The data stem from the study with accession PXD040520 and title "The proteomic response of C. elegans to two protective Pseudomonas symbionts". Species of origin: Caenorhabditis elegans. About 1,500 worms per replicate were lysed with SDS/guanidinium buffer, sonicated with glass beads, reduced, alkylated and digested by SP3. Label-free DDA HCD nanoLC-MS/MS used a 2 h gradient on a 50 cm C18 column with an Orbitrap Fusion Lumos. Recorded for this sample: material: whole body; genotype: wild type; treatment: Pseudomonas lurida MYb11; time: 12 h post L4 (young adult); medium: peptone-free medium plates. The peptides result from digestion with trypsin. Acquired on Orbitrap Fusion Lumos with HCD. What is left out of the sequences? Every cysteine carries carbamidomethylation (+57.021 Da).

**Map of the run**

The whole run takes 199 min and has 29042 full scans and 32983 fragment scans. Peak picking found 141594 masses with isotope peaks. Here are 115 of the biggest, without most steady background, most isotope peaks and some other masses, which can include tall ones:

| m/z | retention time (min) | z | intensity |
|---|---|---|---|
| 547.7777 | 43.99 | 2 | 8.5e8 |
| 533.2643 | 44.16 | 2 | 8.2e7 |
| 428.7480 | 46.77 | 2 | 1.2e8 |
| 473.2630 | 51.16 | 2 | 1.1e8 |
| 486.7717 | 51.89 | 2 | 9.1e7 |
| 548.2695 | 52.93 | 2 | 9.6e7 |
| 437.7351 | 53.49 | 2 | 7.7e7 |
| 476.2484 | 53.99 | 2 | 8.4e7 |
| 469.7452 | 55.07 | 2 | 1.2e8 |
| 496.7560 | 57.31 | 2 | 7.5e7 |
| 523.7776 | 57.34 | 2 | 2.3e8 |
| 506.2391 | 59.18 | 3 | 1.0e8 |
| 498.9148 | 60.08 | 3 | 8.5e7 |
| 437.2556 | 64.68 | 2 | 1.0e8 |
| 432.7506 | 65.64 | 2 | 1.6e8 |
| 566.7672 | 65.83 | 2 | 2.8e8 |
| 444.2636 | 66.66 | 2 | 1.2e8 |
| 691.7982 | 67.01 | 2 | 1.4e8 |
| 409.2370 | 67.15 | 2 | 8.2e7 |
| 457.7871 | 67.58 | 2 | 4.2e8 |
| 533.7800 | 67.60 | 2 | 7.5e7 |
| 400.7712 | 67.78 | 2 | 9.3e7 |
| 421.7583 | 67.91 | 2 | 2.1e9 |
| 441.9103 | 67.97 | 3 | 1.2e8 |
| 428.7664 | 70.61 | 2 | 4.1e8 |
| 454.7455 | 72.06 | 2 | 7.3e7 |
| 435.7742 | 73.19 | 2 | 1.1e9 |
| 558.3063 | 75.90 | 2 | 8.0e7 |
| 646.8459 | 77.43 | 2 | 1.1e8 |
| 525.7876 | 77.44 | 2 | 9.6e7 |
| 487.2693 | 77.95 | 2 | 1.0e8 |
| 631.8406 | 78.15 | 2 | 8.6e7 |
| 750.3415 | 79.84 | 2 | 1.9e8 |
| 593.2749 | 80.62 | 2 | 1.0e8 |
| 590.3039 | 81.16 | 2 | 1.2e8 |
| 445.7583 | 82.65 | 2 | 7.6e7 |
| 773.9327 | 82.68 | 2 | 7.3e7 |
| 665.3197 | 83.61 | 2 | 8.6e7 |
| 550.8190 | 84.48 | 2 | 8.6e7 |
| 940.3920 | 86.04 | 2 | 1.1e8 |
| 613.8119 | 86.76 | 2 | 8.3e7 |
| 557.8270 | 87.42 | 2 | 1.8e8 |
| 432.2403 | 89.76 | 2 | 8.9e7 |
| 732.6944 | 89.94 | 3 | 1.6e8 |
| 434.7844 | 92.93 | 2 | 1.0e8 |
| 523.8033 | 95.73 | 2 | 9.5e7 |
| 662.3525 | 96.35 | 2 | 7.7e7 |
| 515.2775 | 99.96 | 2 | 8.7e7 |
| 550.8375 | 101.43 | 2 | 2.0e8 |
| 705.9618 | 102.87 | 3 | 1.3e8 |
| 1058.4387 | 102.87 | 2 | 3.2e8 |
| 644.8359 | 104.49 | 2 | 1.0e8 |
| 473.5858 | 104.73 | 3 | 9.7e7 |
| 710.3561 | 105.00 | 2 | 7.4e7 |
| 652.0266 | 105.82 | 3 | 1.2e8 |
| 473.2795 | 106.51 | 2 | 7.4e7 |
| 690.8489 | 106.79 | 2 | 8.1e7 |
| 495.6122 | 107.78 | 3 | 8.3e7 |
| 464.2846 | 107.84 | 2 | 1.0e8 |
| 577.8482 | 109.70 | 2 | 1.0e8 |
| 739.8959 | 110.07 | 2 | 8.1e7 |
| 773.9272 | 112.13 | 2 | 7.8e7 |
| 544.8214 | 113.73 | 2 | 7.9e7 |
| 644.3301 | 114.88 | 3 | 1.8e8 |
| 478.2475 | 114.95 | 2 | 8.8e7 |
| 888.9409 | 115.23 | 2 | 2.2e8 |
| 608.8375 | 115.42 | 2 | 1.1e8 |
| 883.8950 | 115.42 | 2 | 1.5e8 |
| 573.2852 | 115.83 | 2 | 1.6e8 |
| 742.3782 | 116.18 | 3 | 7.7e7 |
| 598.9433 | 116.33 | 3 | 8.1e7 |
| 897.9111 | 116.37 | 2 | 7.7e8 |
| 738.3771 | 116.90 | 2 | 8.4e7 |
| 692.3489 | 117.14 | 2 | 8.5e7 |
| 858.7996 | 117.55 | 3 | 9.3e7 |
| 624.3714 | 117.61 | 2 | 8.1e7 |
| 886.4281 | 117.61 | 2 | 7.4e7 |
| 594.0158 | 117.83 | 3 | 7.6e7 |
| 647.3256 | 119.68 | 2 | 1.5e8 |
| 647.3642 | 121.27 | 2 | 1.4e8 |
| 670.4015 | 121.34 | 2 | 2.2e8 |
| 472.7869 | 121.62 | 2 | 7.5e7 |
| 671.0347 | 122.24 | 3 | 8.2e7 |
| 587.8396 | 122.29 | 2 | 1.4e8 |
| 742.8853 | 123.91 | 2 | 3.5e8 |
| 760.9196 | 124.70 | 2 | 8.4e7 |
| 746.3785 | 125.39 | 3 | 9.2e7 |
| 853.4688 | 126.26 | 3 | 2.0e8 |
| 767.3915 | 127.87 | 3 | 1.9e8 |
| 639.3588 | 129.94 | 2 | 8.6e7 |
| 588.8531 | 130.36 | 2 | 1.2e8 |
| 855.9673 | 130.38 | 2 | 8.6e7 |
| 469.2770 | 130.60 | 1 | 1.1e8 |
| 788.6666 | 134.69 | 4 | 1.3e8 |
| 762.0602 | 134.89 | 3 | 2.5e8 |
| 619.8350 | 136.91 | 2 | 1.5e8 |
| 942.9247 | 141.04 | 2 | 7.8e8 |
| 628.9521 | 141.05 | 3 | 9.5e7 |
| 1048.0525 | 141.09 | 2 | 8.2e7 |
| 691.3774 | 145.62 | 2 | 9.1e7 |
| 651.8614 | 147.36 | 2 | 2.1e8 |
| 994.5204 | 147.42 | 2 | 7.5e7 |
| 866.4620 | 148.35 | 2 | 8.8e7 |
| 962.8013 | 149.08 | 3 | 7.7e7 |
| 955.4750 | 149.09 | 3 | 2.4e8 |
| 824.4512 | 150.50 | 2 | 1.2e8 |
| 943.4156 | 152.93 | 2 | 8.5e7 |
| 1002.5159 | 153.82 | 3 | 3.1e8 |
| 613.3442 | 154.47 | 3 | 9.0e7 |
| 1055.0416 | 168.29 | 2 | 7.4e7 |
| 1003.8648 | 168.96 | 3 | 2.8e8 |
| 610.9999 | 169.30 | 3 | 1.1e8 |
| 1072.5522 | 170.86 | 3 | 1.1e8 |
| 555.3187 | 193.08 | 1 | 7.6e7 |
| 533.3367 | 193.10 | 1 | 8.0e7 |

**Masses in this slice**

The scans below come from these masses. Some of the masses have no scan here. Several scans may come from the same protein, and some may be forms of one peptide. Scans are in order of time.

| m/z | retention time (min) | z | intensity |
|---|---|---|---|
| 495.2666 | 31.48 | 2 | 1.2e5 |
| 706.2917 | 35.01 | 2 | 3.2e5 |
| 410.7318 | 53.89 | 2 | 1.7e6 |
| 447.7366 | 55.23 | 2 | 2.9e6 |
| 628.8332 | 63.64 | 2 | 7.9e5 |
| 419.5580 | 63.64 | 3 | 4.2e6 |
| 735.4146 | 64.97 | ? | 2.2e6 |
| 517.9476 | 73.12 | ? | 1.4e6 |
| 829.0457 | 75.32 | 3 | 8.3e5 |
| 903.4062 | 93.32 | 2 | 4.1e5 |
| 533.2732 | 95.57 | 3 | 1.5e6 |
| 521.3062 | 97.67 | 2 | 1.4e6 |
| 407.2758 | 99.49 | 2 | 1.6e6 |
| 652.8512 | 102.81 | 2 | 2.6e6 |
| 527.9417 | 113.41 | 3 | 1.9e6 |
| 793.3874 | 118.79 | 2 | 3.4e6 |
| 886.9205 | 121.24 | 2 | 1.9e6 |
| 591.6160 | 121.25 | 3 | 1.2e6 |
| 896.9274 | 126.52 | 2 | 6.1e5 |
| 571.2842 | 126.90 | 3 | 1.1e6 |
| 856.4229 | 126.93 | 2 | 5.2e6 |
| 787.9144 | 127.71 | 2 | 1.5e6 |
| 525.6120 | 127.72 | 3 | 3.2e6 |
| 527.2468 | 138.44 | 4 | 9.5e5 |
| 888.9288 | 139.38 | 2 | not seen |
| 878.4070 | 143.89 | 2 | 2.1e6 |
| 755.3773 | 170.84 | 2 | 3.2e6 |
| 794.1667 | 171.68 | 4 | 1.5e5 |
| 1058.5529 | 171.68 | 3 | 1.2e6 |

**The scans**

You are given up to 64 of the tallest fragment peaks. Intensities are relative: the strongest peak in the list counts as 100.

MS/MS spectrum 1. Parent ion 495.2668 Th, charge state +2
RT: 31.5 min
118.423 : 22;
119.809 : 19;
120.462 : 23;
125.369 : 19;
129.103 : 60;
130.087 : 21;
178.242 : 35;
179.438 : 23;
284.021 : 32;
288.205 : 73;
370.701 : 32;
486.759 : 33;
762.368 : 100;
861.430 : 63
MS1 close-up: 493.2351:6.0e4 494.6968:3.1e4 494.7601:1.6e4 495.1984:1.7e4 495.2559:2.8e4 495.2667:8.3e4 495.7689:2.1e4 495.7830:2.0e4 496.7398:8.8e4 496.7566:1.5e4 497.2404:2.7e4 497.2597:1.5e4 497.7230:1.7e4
Fragment matches:
288.205 → y2
762.368 → y6
861.430 → y7
486.759 → precursor-NH3(2+)
Likeliest peptide: KVETEDLR, probable, 90%
Source protein: Probable histone chaperone asf-1 (unc-85, Q19326)

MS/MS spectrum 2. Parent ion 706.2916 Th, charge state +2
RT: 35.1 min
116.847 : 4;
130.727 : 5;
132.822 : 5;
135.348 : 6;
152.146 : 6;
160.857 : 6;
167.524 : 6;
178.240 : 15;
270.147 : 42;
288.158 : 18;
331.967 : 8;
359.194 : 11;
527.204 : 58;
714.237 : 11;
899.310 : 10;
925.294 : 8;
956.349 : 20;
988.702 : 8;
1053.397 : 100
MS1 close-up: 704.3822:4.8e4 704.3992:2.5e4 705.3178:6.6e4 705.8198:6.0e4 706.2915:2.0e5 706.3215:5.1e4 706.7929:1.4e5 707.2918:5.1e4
Fragment matches:
714.237 → y5
899.310 → y7
956.349 → y8
1053.397 → y9
527.204 → y9(2+)
288.158 → b3
359.194 → b4
270.147 → b3-H2O
Likeliest peptide: SSLAPGGQCCSCK, probable, 90%
Source protein: Nematode cuticle collagen N-terminal domain-containing protein (bli-2, O01904)

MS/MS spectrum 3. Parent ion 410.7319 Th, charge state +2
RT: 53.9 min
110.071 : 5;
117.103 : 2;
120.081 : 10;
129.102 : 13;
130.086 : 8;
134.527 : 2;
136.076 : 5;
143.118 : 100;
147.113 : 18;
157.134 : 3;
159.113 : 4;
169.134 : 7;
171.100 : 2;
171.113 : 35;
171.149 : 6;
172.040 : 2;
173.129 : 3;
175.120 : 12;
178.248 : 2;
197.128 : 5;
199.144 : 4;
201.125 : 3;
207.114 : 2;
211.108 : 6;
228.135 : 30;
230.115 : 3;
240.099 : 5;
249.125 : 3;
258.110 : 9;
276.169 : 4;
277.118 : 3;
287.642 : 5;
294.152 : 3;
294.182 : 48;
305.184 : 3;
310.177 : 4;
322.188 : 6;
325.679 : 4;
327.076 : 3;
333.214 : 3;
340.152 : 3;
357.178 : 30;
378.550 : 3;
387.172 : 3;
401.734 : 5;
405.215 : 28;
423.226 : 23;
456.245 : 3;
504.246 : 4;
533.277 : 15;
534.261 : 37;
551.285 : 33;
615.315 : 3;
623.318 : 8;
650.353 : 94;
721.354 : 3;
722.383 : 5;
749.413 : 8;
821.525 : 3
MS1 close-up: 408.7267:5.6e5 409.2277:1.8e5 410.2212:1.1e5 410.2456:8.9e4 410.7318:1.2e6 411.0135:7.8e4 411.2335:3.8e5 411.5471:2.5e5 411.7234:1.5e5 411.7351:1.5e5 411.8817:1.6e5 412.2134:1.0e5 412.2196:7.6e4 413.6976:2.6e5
Fragment matches:
147.113 → y1
294.182 → y2
423.226 → y3
551.285 → y4
650.353 → y5
325.679 → y5(2+)
171.113 → b2
129.102 → y1-H2O
130.086 → y1-NH3
276.169 → y2-H2O
405.215 → y3-H2O
533.277 → y4-H2O
534.261 → y4-NH3
143.118 → a2
171.149 → internal VV-CO
199.144 → internal VV
228.135 → internal VQ
230.115 → internal QE-CO
240.099 → internal QE-H2O
249.125 → internal EF-CO
258.110 → internal QE
277.118 → internal EF
357.178 → internal VQE
456.245 → internal VVQE
504.246 → internal VQEF
120.081 → Imm-F
Likeliest peptide: AVVQEFK, secure, 99%
Source protein: Probable 3-hydroxyisobutyrate dehydrogenase, mitochondrial (B0250.5, Q9XTI0)

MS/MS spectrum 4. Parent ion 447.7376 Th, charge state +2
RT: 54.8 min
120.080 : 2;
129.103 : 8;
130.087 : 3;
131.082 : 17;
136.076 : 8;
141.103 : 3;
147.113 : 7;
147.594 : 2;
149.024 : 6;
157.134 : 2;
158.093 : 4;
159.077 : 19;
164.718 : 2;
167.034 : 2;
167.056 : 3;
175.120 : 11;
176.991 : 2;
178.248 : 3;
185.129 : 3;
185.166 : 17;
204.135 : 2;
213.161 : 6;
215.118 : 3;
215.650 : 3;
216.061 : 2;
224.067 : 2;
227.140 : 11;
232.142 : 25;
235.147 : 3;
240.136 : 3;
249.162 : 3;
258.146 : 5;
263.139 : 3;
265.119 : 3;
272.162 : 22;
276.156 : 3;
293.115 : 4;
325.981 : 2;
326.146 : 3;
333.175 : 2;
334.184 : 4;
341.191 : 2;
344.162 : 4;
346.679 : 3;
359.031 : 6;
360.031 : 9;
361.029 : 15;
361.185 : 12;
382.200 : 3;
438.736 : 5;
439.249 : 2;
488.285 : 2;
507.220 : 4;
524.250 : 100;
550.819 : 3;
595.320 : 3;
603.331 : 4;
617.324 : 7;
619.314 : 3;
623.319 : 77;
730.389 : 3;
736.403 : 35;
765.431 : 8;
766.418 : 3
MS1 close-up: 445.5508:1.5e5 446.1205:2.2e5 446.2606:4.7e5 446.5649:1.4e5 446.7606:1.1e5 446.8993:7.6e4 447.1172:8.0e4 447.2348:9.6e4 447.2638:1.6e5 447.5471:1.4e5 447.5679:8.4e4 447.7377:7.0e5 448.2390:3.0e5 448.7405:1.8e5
Fragment matches:
175.120 → y1
232.142 → y2
361.185 → y3
524.250 → y4
623.319 → y5
736.403 → y6
159.077 → b2
272.162 → b3
158.093 → y1-NH3
215.118 → y2-NH3
344.162 → y3-NH3
507.220 → y4-NH3
131.082 → a2
438.736 → precursor-H2O(2+)
157.134 → internal AL-CO
185.129 → internal AL
185.166 → internal LV-CO
213.161 → internal LV
235.147 → internal VY-CO
263.139 → internal VY
265.119 → internal YE-CO
293.115 → internal YE
136.076 → Imm-Y
Likeliest peptide: SALVYEGR, secure, 99%
Source protein: CUB-like domain-containing protein (dod-17, O45667)

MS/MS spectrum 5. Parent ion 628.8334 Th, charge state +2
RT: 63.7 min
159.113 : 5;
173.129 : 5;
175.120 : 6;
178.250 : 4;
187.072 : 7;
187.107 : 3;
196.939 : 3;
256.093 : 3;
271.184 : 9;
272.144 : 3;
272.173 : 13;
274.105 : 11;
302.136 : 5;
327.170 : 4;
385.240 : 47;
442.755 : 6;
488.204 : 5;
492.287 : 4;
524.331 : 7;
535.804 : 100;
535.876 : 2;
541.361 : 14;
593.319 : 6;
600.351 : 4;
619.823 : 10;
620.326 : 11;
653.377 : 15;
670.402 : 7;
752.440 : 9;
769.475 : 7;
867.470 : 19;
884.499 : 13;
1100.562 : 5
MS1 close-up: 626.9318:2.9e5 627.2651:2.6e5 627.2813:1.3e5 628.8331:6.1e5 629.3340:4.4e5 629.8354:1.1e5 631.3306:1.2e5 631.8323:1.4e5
Fragment matches:
175.120 → y1
272.173 → y2
541.361 → y4
670.402 → y5
769.475 → y6
385.240 → y6(2+)
884.499 → y7
442.755 → y7(2+)
492.287 → y8(2+)
535.804 → y9(2+)
593.319 → y10(2+)
187.072 → b2
274.105 → b3
488.204 → b5
524.331 → y4-NH3
653.377 → y5-NH3
752.440 → y6-NH3
867.470 → y7-NH3
256.093 → b3-H2O
620.326 → precursor-NH3(2+)
159.113 → internal SV-CO
187.107 → internal SV
302.136 → internal DSV
Likeliest peptide: ADSVDVEIRPR, secure, 99%
Source protein: Dolichyl-diphosphooligosaccharide--protein glycosyltransferase subunit 1 (ribo-1, Q9GZH4)

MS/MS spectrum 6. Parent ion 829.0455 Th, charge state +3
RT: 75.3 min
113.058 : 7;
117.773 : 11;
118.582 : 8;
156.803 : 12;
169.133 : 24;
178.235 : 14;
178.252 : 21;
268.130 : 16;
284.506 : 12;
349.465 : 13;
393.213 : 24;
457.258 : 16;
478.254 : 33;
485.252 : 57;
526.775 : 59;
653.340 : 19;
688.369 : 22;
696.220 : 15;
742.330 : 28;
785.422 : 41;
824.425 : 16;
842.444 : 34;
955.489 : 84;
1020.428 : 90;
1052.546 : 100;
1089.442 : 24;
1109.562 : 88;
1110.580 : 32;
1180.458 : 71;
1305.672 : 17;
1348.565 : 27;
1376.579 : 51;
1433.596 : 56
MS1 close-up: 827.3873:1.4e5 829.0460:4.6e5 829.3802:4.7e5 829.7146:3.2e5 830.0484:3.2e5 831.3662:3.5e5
Fragment matches:
688.369 → y7
785.422 → y8
393.213 → y8(2+)
842.444 → y9
955.489 → y10
478.254 → y10(2+)
1052.546 → y11
526.775 → y11(2+)
1109.562 → y12
1305.672 → y14
653.340 → y14(2+)
485.252 → b5
742.330 → b7
1020.428 → b9
1180.458 → b10
1376.579 → b12
1433.596 → b13
824.425 → y9-H2O
457.258 → a5
268.130 → internal GPP[Oxidation]
696.220 → internal PCYDC
Likeliest peptide: RDAAAPCYDCPVGPP[Oxidation]GPP[Oxidation]GNIGSK, uncertain, 40%
Source protein: Nematode cuticle collagen N-terminal domain-containing protein (bli-2, O01904), if the peptide is right

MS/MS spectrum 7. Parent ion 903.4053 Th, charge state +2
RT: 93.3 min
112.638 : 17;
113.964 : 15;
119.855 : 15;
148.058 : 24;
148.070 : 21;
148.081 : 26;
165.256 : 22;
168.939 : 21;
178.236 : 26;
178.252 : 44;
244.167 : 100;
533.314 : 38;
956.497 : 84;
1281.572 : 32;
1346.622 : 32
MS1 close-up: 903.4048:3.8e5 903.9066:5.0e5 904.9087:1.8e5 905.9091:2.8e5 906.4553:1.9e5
Fragment matches:
244.167 → y2
533.314 → y5
956.497 → y8
1346.622 → y11
Likeliest peptide: TTQENM[Oxidation]EPYYFAAPK, probable, 90%
Source protein: CUB-like domain-containing protein (dod-17, O45667)

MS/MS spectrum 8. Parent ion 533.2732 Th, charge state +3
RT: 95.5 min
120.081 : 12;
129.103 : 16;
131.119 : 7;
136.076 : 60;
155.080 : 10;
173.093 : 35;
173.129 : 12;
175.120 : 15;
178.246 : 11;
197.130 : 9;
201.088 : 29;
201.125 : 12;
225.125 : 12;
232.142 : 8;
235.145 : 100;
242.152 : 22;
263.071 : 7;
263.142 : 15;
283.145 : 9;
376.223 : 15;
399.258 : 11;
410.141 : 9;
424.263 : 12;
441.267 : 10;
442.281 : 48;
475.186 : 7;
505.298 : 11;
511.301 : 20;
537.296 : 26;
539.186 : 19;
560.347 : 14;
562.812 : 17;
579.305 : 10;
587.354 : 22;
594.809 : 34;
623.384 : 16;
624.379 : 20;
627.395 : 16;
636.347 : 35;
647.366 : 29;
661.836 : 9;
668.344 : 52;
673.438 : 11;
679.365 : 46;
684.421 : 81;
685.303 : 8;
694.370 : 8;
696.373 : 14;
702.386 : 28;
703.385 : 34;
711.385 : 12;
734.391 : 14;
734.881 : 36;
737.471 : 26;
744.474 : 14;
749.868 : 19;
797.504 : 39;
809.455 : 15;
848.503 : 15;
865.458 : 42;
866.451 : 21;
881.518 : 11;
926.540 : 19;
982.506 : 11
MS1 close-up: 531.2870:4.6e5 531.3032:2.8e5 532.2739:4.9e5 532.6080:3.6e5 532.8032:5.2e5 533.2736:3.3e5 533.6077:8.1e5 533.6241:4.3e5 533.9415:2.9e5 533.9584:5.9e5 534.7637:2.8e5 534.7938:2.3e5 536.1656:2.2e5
Fragment matches:
175.120 → y1
232.142 → y2
442.281 → y4
627.395 → y6
684.421 → y7
797.504 → y8
399.258 → y8(2+)
926.540 → y9
537.296 → y10(2+)
594.809 → y11(2+)
668.344 → y12(2+)
749.868 → y13(2+)
263.142 → b2
505.298 → y10-CH4SO(2+)
562.812 → y11-CH4SO(2+)
636.347 → y12-CH4SO(2+)
235.145 → a2
410.141 → internal FDM[Oxidation]
539.186 → internal FDM[Oxidation]E
120.081 → Imm-F
136.076 → Imm-Y
Likeliest peptide: VYFDM[Oxidation]EIGGKPIGR, secure, 99%
Source protein: Peptidyl-prolyl cis-trans isomerase 5 (cyn-5, P52013)

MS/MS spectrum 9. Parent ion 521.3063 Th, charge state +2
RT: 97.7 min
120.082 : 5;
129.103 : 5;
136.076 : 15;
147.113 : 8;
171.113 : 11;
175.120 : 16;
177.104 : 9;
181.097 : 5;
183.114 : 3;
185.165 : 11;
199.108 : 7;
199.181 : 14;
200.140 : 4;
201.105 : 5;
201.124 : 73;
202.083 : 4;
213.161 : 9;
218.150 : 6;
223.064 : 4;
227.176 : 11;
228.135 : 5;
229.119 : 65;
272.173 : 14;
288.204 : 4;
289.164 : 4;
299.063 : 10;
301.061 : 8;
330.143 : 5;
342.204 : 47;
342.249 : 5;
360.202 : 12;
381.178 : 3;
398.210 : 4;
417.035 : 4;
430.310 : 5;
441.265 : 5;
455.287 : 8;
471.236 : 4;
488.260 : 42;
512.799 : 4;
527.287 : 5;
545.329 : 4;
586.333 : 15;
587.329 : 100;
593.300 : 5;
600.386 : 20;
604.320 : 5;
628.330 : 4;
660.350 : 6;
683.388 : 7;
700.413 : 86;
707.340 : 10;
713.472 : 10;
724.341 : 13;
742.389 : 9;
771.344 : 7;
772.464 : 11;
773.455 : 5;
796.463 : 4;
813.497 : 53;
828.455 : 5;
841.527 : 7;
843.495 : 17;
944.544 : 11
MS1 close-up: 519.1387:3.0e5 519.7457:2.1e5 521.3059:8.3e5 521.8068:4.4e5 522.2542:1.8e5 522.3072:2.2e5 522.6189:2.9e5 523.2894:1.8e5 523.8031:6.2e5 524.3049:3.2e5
Fragment matches:
175.120 → y1
289.164 → y2
360.202 → y3
488.260 → y4
587.329 → y5
700.413 → y6
813.497 → y7
229.119 → b2
342.204 → b3
455.287 → b4
471.236 → y4-NH3
683.388 → y6-NH3
201.124 → a2
512.799 → precursor-NH3(2+)
185.165 → internal LV-CO
199.181 → internal IL-CO
200.140 → internal VQ-CO
213.161 → internal LV
227.176 → internal IL
228.135 → internal VQ
Likeliest peptide: DILLVQANR, secure, 99%
Source protein: CUB-like domain-containing protein (dod-17, O45667)

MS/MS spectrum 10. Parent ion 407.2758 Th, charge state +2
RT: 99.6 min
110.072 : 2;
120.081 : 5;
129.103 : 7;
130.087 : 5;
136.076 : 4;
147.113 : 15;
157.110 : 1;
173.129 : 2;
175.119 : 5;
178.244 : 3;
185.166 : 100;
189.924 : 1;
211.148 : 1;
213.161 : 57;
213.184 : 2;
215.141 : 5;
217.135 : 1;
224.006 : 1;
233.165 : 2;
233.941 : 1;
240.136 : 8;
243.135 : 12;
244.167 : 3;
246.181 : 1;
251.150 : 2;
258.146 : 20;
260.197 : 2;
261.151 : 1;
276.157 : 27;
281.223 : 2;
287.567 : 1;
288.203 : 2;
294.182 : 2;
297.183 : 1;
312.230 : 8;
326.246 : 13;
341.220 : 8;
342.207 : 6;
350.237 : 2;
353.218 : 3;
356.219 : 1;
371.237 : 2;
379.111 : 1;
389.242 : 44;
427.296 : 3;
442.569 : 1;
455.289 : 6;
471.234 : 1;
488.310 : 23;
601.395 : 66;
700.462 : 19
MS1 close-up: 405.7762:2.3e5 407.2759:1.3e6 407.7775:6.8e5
Fragment matches:
147.113 → y1
276.157 → y2
389.242 → y3
488.310 → y4
601.395 → y5
700.462 → y6
213.161 → b2
326.246 → b3
129.103 → y1-H2O
130.087 → y1-NH3
258.146 → y2-H2O
185.166 → a2
215.141 → internal LE-CO
243.135 → internal LE
312.230 → internal VLV
342.207 → internal VLE
455.289 → internal LVLE
Likeliest peptide: LVLVLEK, secure, 99%
Source protein: Dolichyl-diphosphooligosaccharide--protein glycosyltransferase subunit 1 (ribo-1, Q9GZH4)

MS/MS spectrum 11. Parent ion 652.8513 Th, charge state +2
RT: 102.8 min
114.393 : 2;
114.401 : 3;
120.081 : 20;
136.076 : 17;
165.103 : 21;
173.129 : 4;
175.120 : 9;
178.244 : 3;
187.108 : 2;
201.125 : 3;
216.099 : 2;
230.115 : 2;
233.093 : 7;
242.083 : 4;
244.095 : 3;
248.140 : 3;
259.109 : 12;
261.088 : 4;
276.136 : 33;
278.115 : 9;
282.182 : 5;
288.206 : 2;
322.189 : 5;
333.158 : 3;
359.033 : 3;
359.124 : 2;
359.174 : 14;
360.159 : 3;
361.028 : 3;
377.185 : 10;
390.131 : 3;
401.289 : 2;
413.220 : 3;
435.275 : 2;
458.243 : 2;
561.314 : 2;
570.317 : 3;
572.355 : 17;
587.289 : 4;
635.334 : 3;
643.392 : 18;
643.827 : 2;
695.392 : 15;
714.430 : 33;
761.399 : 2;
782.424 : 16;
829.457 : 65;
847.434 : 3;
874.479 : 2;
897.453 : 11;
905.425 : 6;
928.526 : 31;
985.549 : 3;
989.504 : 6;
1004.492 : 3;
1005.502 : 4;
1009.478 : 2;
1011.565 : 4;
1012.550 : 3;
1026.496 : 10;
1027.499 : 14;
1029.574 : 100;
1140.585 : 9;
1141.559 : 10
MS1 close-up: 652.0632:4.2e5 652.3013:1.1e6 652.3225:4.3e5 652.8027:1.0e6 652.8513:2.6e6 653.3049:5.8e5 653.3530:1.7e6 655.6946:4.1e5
Fragment matches:
175.120 → y1
288.206 → y2
401.289 → y3
572.355 → y5
643.392 → y6
714.430 → y7
829.457 → y8
928.526 → y9
1029.574 → y10
276.136 → b2
377.185 → b3
1011.565 → y10-H2O
1012.550 → y10-NH3
570.317 → y11-H2O(2+)
259.109 → b2-NH3
359.174 → b3-H2O
360.159 → b3-NH3
458.243 → b4-H2O
248.140 → a2
173.129 → internal TV-CO
201.125 → internal TV
230.115 → internal QT
120.081 → Imm-F
Likeliest peptide: FQTVDAAGNLIR, secure, 99%
Source protein: CUB-like domain-containing protein (dod-17, O45667)
Probably mixed in: YNEDSPYLFR, charge 2, m/z 652.30; its peaks: b2 278.115, y2 322.189, y3 435.275, y5 695.392, y6 782.424, y7 897.453, y8 1026.496

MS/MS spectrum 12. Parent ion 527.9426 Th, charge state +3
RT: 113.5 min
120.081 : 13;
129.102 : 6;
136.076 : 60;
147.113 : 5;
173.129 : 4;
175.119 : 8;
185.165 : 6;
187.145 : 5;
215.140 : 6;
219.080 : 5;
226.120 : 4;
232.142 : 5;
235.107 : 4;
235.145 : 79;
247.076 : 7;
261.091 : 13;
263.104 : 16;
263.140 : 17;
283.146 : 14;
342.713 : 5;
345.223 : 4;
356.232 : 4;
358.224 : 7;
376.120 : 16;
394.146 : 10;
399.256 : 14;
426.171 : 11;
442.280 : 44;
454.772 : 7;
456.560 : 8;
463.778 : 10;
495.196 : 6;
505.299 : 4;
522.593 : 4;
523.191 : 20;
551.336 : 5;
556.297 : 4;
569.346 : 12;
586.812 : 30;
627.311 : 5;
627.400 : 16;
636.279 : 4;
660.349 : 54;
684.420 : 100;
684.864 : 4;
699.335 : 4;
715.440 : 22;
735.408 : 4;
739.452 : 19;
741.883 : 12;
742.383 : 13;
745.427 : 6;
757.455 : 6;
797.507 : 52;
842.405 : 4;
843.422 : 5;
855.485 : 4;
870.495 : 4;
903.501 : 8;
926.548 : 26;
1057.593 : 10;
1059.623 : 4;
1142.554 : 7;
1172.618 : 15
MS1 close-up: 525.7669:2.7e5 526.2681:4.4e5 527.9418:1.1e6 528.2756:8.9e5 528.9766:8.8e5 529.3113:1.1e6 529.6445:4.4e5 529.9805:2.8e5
Against scan 8, the neutral mass is about 15.99 Da lighter. Recurring here: scan 8's y1, y2, y4, y6, y7, y8, y8(2+) and y9. Moved by the same mass, divided by the ion's charge: scan 8's y11(2+) to 586.812, y12(2+) to 660.349, y13(2+) to 741.883.
Fragment matches:
175.119 → y1
232.142 → y2
345.223 → y3
442.280 → y4
627.400 → y6
684.420 → y7
342.713 → y7(2+)
797.507 → y8
399.256 → y8(2+)
926.548 → y9
463.778 → y9(2+)
1057.593 → y10
1172.618 → y11
586.812 → y11(2+)
660.349 → y12(2+)
741.883 → y13(2+)
263.140 → b2
454.772 → y9-H2O(2+)
235.145 → a2
219.080 → internal DM-CO
247.076 → internal DM
261.091 → internal ME
263.104 → internal FD
356.232 → internal IGGK
376.120 → internal DME
394.146 → internal FDM
426.171 → internal YFD
523.191 → internal FDME
120.081 → Imm-F
136.076 → Imm-Y
742.383 → y13(2+) iso1
Likeliest peptide: VYFDMEIGGKPIGR, secure, 99%
Source protein: Peptidyl-prolyl cis-trans isomerase 5 (cyn-5, P52013)

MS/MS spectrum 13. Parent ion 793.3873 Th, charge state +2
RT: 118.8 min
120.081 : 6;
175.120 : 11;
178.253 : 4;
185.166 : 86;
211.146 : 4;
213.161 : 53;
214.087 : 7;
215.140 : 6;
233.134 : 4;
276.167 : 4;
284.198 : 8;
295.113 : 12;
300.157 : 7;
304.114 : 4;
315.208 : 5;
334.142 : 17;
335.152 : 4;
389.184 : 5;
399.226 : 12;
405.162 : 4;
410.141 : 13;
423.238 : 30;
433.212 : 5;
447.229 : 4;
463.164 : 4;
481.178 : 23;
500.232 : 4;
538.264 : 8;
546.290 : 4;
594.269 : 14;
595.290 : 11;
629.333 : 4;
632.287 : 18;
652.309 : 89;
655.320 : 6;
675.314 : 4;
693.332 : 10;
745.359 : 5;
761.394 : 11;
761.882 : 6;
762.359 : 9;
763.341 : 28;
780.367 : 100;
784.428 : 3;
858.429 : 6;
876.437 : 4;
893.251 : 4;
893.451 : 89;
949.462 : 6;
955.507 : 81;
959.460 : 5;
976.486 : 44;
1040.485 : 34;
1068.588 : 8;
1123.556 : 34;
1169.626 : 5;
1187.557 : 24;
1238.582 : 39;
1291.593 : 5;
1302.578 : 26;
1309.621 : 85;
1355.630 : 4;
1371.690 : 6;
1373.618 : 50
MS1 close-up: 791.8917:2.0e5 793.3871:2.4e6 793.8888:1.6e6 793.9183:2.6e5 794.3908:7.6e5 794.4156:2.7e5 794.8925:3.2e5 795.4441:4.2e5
Fragment matches:
175.120 → y1
276.167 → y2
423.238 → y3
538.264 → y4
595.290 → y5
652.309 → y6
780.367 → y7
893.451 → y8
447.229 → y8(2+)
1040.485 → y9
1187.557 → y10
1302.578 → y11
1373.618 → y12
213.161 → b2
284.198 → b3
399.226 → b4
546.290 → b5
693.332 → b6
762.359 → y7-H2O
763.341 → y7-NH3
976.486 → y9-CH4SO
1123.556 → y10-CH4SO
1238.582 → y11-CH4SO
1309.621 → y12-CH4SO
629.333 → b6-CH4SO
675.314 → b6-H2O
185.166 → a2
761.394 → precursor-CH4SO(2+)
295.113 → internal FM[Oxidation]
300.157 → internal IAD
334.142 → internal ADF
389.184 → internal M[Oxidation]IQ
410.141 → internal DFM[Oxidation]
481.178 → internal ADFM[Oxidation]
120.081 → Imm-F
Likeliest peptide: VIADFM[Oxidation]IQGGDFTR, secure, 99%
Source protein: Peptidyl-prolyl cis-trans isomerase 5 (cyn-5, P52013)

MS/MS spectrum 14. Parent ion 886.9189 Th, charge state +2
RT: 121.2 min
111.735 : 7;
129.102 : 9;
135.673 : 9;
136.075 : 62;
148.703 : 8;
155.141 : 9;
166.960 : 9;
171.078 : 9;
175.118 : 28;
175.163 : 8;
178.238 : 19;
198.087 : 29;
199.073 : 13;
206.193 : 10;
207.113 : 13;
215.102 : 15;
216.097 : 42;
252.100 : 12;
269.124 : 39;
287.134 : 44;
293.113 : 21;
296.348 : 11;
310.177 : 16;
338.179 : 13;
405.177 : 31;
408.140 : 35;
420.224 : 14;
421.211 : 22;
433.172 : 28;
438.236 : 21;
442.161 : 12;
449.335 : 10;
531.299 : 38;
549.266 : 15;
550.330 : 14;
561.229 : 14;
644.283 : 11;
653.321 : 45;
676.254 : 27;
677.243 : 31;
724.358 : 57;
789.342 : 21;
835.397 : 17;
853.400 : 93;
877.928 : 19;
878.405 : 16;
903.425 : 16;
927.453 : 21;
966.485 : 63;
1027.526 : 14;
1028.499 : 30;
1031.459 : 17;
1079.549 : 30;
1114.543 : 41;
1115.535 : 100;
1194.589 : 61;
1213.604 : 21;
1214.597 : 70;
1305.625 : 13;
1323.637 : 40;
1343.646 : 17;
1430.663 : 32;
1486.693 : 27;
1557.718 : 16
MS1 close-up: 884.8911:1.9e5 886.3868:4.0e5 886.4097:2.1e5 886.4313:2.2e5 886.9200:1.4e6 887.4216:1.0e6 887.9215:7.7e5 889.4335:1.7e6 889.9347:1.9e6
Fragment matches:
310.177 → y2
438.236 → y3
653.321 → y5
724.358 → y6
853.400 → y7
966.485 → y8
1194.589 → y10
1323.637 → y11
1486.693 → y12
1557.718 → y13
216.097 → b2
287.134 → b3
129.102 → y1-H2O
420.224 → y3-H2O
421.211 → y3-NH3
549.266 → y4-NH3
835.397 → y7-H2O
1305.625 → y11-H2O
198.087 → b2-H2O
199.073 → b2-NH3
269.124 → b3-H2O
433.172 → b4-NH3
561.229 → b5-H2O
676.254 → b6-H2O
677.243 → b6-NH3
789.342 → b7-H2O
1031.459 → b9-H2O
878.405 → precursor-NH3(2+)
293.113 → internal YE
408.140 → internal YED
136.075 → Imm-Y
Likeliest peptide: QSAYEDLIEASQQYK, secure, 99%
Source protein: Dolichyl-diphosphooligosaccharide--protein glycosyltransferase subunit 1 (ribo-1, Q9GZH4)

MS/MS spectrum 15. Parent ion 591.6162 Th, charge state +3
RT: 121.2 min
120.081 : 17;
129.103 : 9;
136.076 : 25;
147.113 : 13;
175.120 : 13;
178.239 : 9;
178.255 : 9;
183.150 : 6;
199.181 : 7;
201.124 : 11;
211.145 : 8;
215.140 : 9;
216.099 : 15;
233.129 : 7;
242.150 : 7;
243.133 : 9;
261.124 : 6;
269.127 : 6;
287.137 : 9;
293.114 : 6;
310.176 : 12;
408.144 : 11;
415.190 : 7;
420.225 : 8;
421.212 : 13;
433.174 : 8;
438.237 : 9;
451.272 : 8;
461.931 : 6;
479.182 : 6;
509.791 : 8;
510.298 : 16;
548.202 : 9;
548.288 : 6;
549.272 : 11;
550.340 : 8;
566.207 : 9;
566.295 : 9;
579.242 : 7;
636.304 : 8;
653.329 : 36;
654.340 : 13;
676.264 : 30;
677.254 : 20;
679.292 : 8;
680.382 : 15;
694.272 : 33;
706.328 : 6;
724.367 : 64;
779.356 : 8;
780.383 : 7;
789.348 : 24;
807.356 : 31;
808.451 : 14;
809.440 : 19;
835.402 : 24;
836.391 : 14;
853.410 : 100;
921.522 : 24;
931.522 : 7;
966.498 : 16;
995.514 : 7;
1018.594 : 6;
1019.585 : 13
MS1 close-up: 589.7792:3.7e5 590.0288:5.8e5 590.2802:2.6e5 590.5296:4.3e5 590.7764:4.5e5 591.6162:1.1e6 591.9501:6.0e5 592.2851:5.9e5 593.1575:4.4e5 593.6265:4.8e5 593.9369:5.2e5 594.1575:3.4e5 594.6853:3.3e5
Same neutral mass as scan 14, in a different charge state and at about the same time. The peaks in common include scan 14's b2, b3, y2, y3, y5, y6, y7 and y8.
Fragment matches:
147.113 → y1
310.176 → y2
438.237 → y3
566.295 → y4
653.329 → y5
724.367 → y6
853.410 → y7
966.498 → y8
216.099 → b2
287.137 → b3
579.242 → b5
694.272 → b6
807.356 → b7
129.103 → y1-H2O
420.225 → y3-H2O
421.212 → y3-NH3
548.288 → y4-H2O
549.272 → y4-NH3
636.304 → y5-NH3
835.402 → y7-H2O
836.391 → y7-NH3
269.127 → b3-H2O
433.174 → b4-NH3
676.264 → b6-H2O
789.348 → b7-H2O
779.356 → a7
215.140 → internal IE-CO
243.133 → internal IE
293.114 → internal YE
408.144 → internal YED
479.182 → internal AYED
136.076 → Imm-Y
Likeliest peptide: QSAYEDLIEASQQYK, secure, 99%
Source protein: Dolichyl-diphosphooligosaccharide--protein glycosyltransferase subunit 1 (ribo-1, Q9GZH4)

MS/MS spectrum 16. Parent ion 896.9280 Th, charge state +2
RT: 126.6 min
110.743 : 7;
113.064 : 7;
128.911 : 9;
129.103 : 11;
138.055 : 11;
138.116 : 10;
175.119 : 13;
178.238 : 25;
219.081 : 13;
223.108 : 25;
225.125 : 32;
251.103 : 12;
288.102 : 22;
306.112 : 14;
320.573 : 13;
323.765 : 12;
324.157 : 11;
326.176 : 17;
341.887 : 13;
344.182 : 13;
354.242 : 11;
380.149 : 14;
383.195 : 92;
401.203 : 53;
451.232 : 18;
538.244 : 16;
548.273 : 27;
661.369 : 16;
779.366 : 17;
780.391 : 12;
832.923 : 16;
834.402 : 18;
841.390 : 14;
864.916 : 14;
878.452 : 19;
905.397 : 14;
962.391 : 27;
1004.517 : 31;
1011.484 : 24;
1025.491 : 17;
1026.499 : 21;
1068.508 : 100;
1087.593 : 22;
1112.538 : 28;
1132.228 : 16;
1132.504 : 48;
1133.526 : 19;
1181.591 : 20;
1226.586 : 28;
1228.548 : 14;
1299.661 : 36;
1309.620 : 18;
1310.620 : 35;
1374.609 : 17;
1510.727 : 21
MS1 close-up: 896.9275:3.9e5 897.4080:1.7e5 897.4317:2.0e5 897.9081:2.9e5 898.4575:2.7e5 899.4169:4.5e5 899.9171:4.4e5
Fragment matches:
175.119 → y1
962.391 → y9
538.244 → y10(2+)
1132.504 → y11
344.182 → b3
401.203 → b4
548.273 → b5
1011.484 → y10-CH4SO
1068.508 → y11-CH4SO
1181.591 → y12-CH4SO
1228.548 → y12-NH3
225.125 → b2-H2O
326.176 → b3-H2O
383.195 → b4-H2O
Likeliest peptide: [Acetyl]-SLTGFIGLGNM[Oxidation]GGHM[Oxidation]AR, probable, 90%
Source protein: Probable 3-hydroxyisobutyrate dehydrogenase, mitochondrial (B0250.5, Q9XTI0)
Probably mixed in: AM[Oxidation]SIM[Oxidation]NSFVNDVFER, charge 2, m/z 896.41; its peaks: b2 219.081, b3 306.112, y3 451.232, y6 779.366, y9 1112.538, y10 1226.586

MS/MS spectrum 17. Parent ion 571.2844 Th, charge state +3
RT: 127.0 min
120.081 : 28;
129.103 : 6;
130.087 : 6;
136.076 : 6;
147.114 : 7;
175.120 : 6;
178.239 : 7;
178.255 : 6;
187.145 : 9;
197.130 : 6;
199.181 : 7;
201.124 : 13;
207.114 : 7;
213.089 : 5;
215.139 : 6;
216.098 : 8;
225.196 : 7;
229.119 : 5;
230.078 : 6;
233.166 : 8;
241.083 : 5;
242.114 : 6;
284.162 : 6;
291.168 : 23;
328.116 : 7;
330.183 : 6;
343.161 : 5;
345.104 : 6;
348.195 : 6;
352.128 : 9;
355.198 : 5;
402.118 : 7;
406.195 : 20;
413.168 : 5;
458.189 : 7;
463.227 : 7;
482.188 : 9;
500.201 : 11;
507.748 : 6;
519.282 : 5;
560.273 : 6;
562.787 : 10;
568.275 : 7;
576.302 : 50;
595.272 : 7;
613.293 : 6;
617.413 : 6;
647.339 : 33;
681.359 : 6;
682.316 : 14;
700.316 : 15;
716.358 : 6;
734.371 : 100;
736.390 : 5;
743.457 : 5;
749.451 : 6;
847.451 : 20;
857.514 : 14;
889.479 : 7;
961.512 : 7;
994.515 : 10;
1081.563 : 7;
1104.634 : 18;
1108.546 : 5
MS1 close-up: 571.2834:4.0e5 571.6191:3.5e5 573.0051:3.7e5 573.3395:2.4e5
Fragment matches:
147.114 → y1
291.168 → y3
406.195 → y4
519.282 → y5
576.302 → y6
647.339 → y7
734.371 → y8
847.451 → y9
1081.563 → y11
129.103 → y1-H2O
130.087 → y1-NH3
716.358 → y8-H2O
241.083 → b2-H2O
328.116 → b3-H2O
500.201 → b5-H2O
700.316 → b7-H2O
187.145 → internal TL-CO
197.130 → internal TL-H2O
201.124 → internal LS
215.139 → internal TL
216.098 → internal SAG
229.119 → internal ID
330.183 → internal LSF-H2O
343.161 → internal GIDG
348.195 → internal LSF
120.081 → Imm-F
Likeliest peptide: EESATLSFISAGIDGSK, secure, 99%
Source protein: Dolichyl-diphosphooligosaccharide--protein glycosyltransferase subunit 1 (ribo-1, Q9GZH4)

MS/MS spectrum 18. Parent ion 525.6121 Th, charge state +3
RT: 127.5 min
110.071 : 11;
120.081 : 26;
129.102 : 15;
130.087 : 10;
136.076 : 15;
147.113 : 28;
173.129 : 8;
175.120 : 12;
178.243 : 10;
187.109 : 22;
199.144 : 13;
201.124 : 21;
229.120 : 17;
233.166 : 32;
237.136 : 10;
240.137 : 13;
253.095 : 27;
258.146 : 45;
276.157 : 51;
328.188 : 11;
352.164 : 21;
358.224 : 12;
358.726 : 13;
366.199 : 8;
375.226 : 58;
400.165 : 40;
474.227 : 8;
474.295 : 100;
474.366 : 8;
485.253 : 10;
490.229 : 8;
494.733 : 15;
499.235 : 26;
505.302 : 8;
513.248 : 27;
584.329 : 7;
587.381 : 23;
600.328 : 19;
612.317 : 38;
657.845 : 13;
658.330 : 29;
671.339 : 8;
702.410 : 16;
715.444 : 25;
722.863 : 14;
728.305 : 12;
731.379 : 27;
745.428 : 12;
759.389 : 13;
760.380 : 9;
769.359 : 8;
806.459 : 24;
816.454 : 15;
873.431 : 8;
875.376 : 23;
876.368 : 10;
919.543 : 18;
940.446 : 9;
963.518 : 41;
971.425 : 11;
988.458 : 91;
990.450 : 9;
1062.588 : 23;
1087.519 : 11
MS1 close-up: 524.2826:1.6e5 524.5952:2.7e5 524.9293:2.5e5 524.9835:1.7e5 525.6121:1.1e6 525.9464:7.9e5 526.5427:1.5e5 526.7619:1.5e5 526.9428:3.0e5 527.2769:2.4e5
Fragment matches:
147.113 → y1
276.157 → y2
375.226 → y3
474.295 → y4
587.381 → y5
702.410 → y6
816.454 → y7
963.518 → y8
1062.588 → y9
600.328 → y10(2+)
657.845 → y11(2+)
731.379 → y12(2+)
513.248 → b4
612.317 → b5
759.389 → b6
873.431 → b7
988.458 → b8
494.733 → b8(2+)
129.102 → y1-H2O
130.087 → y1-NH3
258.146 → y2-H2O
722.863 → y12-NH3(2+)
971.425 → b8-NH3
233.166 → a2
485.253 → a4
199.144 → internal VV
201.124 → internal DI-CO
229.120 → internal DI
237.136 → internal HV
253.095 → internal DH
328.188 → internal DIV
352.164 → internal DHV
400.165 → internal FDH
499.235 → internal FDHV
110.071 → Imm-H
120.081 → Imm-F
Likeliest peptide: LFDHVFNDIVVEK, secure, 99%
Source protein: Dolichyl-diphosphooligosaccharide--protein glycosyltransferase subunit 1 (ribo-1, Q9GZH4)

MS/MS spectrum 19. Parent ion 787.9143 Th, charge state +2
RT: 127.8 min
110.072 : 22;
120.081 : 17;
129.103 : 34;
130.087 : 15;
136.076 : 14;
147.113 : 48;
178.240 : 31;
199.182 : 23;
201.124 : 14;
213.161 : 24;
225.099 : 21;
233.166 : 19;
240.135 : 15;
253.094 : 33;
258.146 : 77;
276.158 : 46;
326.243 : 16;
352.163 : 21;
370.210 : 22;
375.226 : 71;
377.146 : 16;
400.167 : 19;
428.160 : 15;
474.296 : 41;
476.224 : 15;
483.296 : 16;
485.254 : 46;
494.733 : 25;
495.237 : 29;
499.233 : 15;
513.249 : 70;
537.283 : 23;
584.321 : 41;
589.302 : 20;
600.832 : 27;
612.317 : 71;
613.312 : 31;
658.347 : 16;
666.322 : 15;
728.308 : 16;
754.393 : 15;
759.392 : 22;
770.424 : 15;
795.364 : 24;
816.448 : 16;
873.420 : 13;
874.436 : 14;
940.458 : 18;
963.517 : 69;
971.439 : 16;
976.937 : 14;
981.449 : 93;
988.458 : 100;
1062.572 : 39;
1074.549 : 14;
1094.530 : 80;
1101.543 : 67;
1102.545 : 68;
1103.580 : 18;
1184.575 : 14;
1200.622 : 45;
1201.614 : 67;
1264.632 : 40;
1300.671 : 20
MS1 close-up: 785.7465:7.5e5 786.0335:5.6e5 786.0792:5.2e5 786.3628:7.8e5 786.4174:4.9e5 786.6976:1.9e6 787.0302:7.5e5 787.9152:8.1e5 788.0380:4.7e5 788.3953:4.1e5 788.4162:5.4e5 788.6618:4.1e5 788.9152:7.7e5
The same neutral mass as scan 18, in a different charge state and at about the same time. Recurring here: scan 18's b8, b8(2+), y1, y2, y3, y4, y7 and y8.
Fragment matches:
147.113 → y1
276.158 → y2
375.226 → y3
474.296 → y4
816.448 → y7
963.517 → y8
513.249 → b4
612.317 → b5
759.392 → b6
873.420 → b7
988.458 → b8
494.733 → b8(2+)
1101.543 → b9
1200.622 → b10
129.103 → y1-H2O
130.087 → y1-NH3
258.146 → y2-H2O
495.237 → b4-H2O
971.439 → b8-NH3
233.166 → a2
485.254 → a4
584.321 → a5
213.161 → internal IV
225.099 → internal DH-CO
253.094 → internal DH
352.163 → internal DHV
377.146 → internal FND
400.167 → internal FDH
499.233 → internal FDHV
110.072 → Imm-H
120.081 → Imm-F
1102.545 → b9 iso1
Likeliest peptide: LFDHVFNDIVVEK, secure, 99%
Source protein: Dolichyl-diphosphooligosaccharide--protein glycosyltransferase subunit 1 (ribo-1, Q9GZH4)

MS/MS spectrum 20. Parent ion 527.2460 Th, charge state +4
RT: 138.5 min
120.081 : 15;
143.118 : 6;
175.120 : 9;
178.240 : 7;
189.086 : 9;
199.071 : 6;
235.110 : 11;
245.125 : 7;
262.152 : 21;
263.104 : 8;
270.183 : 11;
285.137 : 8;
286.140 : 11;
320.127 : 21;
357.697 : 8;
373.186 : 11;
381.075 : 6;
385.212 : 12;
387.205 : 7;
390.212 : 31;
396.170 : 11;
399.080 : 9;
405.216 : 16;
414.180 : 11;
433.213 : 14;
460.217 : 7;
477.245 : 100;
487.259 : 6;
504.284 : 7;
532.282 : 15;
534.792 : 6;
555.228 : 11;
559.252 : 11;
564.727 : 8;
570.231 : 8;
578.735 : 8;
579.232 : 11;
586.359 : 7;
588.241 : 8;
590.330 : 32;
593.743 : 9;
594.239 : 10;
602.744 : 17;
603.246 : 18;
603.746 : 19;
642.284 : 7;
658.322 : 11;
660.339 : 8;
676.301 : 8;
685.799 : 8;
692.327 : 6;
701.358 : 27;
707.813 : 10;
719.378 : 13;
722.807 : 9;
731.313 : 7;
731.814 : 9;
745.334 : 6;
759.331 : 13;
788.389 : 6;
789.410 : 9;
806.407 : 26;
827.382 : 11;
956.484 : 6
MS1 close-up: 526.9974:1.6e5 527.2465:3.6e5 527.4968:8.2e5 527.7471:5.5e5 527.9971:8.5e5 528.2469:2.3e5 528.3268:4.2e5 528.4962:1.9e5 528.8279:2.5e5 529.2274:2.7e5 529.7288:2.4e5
Fragment matches: nothing assigned
Likeliest peptide: not identified

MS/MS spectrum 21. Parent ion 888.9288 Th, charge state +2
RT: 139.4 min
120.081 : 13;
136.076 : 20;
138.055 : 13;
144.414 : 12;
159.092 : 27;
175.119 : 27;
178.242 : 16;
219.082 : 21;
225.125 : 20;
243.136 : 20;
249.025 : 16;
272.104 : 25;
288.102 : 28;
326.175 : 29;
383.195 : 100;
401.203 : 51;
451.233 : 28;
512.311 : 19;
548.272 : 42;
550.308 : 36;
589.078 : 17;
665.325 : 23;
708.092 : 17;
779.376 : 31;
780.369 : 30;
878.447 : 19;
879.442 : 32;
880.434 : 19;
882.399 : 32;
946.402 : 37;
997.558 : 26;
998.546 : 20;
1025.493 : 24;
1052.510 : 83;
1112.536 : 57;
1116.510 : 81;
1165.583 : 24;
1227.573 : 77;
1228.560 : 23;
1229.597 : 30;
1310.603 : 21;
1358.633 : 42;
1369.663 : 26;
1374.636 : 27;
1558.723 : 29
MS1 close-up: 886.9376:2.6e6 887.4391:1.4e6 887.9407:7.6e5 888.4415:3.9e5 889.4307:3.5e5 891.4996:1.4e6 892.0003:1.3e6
Relative to scan 16, this peptide measures about 16.00 Da lighter. Recurring here: scan 16's b4, b5 and y1. Shifted by that mass: scan 16's y9 to 946.402, y11 to 1116.510.
Fragment matches:
175.119 → y1
946.402 → y9
1116.510 → y11
1229.597 → y12
243.136 → b2
401.203 → b4
548.272 → b5
882.399 → y9-CH4SO
1052.510 → y11-CH4SO
225.125 → b2-H2O
326.175 → b3-H2O
383.195 → b4-H2O
120.081 → Imm-F
Likeliest peptide: [Acetyl]-SLTGFIGLGNM[Oxidation]GGHMAR, uncertain, 60% / [Acetyl]-SLTGFIGLGNMGGHM[Oxidation]AR, outside chance, 30%
Source protein: Probable 3-hydroxyisobutyrate dehydrogenase, mitochondrial (B0250.5, Q9XTI0)

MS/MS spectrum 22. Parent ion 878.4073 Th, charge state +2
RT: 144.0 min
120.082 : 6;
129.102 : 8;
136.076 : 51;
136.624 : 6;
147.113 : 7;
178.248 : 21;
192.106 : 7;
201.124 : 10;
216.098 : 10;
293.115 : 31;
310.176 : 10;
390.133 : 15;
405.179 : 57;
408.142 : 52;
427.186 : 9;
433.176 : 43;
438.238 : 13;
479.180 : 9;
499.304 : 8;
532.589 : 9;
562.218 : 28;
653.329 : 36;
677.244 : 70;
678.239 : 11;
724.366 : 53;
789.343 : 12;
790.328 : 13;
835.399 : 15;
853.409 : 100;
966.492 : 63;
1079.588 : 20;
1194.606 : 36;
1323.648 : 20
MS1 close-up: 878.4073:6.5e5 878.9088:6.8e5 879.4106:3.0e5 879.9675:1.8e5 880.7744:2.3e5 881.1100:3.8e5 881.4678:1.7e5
Compared with scan 14, the neutral mass is about 17.02 Da lighter. Shared peaks include that scan's y2, y3, y5, y6, y7, y8, y10 and y11.
Fragment matches:
147.113 → y1
310.176 → y2
438.238 → y3
653.329 → y5
724.366 → y6
853.409 → y7
966.492 → y8
1079.588 → y9
1194.606 → y10
1323.648 → y11
433.176 → b4
562.218 → b5
677.244 → b6
790.328 → b7
129.102 → y1-H2O
835.399 → y7-H2O
405.179 → a4
216.098 → internal SQ
293.115 → internal YE
390.133 → internal YED-H2O
408.142 → internal YED
479.180 → internal AYED
136.076 → Imm-Y
Likeliest peptide: [Gln->pyro-Glu]-QSAYEDLIEASQQYK, secure, 99%
Source protein: Dolichyl-diphosphooligosaccharide--protein glycosyltransferase subunit 1 (ribo-1, Q9GZH4)

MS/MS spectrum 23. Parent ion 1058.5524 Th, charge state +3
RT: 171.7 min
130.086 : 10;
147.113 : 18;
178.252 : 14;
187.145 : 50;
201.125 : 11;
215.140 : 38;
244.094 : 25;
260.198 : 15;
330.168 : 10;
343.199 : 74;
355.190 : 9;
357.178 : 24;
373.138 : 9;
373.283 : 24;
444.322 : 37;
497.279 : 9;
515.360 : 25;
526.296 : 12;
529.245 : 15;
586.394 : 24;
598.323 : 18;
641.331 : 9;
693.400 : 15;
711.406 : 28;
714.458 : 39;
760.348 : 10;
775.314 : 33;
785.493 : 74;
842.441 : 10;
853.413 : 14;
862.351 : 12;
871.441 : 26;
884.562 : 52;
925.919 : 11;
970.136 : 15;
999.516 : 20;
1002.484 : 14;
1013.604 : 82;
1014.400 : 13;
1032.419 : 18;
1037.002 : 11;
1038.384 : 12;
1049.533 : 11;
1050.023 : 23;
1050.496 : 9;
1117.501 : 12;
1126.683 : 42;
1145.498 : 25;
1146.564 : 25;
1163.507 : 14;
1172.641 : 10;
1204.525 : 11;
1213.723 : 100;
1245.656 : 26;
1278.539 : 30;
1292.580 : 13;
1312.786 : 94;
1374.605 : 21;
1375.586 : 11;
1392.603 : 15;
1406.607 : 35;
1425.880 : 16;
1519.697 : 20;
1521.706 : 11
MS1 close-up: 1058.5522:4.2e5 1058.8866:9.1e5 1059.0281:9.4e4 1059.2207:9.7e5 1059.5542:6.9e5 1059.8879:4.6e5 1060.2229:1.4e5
Fragment matches:
147.113 → y1
260.198 → y2
373.283 → y3
187.145 → y3(2+)
444.322 → y4
515.360 → y5
586.394 → y6
714.458 → y7
785.493 → y8
884.562 → y9
1013.604 → y10
1126.683 → y11
1213.723 → y12
1312.786 → y13
1425.880 → y14
215.140 → b2
343.199 → b3
497.279 → b5
598.323 → b6
711.406 → b7
871.441 → b8
1002.484 → b9
1117.501 → b10
1204.525 → b11
1392.603 → b13
130.086 → y1-NH3
693.400 → b7-H2O
1374.605 → b13-H2O
1375.586 → b13-NH3
201.125 → internal SL
244.094 → internal DQ
330.168 → internal TID
357.178 → internal IDQ
529.245 → internal PGTLC
Likeliest peptide: TIQPGTLCMDSSTIDQIVSLEVAQAAALLK, secure, 99%
Source protein: Probable 3-hydroxyisobutyrate dehydrogenase, mitochondrial (B0250.5, Q9XTI0)

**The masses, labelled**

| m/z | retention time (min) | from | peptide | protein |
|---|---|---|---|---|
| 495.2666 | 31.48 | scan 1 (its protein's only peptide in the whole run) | KVETEDLR | unc-85 (rests on one peptide) |
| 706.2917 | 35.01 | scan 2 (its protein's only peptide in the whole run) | SSLAPGGQCCSCK | bli-2 (rests on one peptide) |
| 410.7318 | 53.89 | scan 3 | AVVQEFK | B0250.5 |
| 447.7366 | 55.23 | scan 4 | SALVYEGR | dod-17 |
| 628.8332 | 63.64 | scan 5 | ADSVDVEIRPR | ribo-1 |
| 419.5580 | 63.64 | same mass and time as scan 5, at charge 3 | ADSVDVEIRPR | ribo-1 |
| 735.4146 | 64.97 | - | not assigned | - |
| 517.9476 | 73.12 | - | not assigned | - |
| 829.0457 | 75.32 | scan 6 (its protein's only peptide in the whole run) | RDAAAPCYDCPVGPP[Oxidation]GPP[Oxidation]GNIGSK (only a guess) | bli-2, if the peptide is right (rests on one peptide) |
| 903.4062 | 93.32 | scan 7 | TTQENM[Oxidation]EPYYFAAPK | dod-17 |
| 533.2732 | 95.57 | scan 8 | VYFDM[Oxidation]EIGGKPIGR | cyn-5 |
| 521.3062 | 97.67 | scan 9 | DILLVQANR | dod-17 |
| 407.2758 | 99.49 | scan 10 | LVLVLEK | ribo-1 |
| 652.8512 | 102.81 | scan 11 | FQTVDAAGNLIR | dod-17 |
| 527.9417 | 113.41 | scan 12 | VYFDMEIGGKPIGR | cyn-5 |
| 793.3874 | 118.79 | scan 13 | VIADFM[Oxidation]IQGGDFTR | cyn-5 |
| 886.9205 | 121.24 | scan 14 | QSAYEDLIEASQQYK | ribo-1 |
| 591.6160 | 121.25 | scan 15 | QSAYEDLIEASQQYK | ribo-1 |
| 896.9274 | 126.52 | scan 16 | [Acetyl]-SLTGFIGLGNM[Oxidation]GGHM[Oxidation]AR | B0250.5 |
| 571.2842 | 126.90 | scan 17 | EESATLSFISAGIDGSK | ribo-1 |
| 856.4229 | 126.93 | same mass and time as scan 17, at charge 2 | EESATLSFISAGIDGSK | ribo-1 |
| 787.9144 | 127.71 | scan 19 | LFDHVFNDIVVEK | ribo-1 |
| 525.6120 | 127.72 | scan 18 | LFDHVFNDIVVEK | ribo-1 |
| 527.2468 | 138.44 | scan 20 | not assigned | - |
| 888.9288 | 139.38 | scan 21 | [Acetyl]-SLTGFIGLGNM[Oxidation]GGHMAR (site uncertain) | B0250.5 |
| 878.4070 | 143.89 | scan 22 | [Gln->pyro-Glu]-QSAYEDLIEASQQYK | ribo-1 |
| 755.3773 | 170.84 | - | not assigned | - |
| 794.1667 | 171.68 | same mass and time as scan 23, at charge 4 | TIQPGTLCMDSSTIDQIVSLEVAQAAALLK | B0250.5 |
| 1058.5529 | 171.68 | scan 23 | TIQPGTLCMDSSTIDQIVSLEVAQAAALLK | B0250.5 |

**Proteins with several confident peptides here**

- Scans 3, 16, 21 and 23: 3 peptides of Probable 3-hydroxyisobutyrate dehydrogenase, mitochondrial (B0250.5, Q9XTI0). These scans cover residues 2-18, 35-41 and 84-113 of its 299 residues.
- Scans 4, 7, 9 and 11: 4 peptides of CUB-like domain-containing protein (dod-17, O45667). These scans cover residues 86-112, 184-191 and 231-239 of its 341 residues.
- Scans 5, 10, 14, 15, 17, 18, 19 and 22: 5 peptides of Dolichyl-diphosphooligosaccharide--protein glycosyltransferase subunit 1 (ribo-1, Q9GZH4). These scans cover residues 61-77, 292-302, 338-350, 390-396 and 473-487 of its 586 residues.
- Scans 8, 12 and 13: 2 peptides of Peptidyl-prolyl cis-trans isomerase 5 (cyn-5, P52013). These scans cover residues 31-44 and 81-94 of its 204 residues.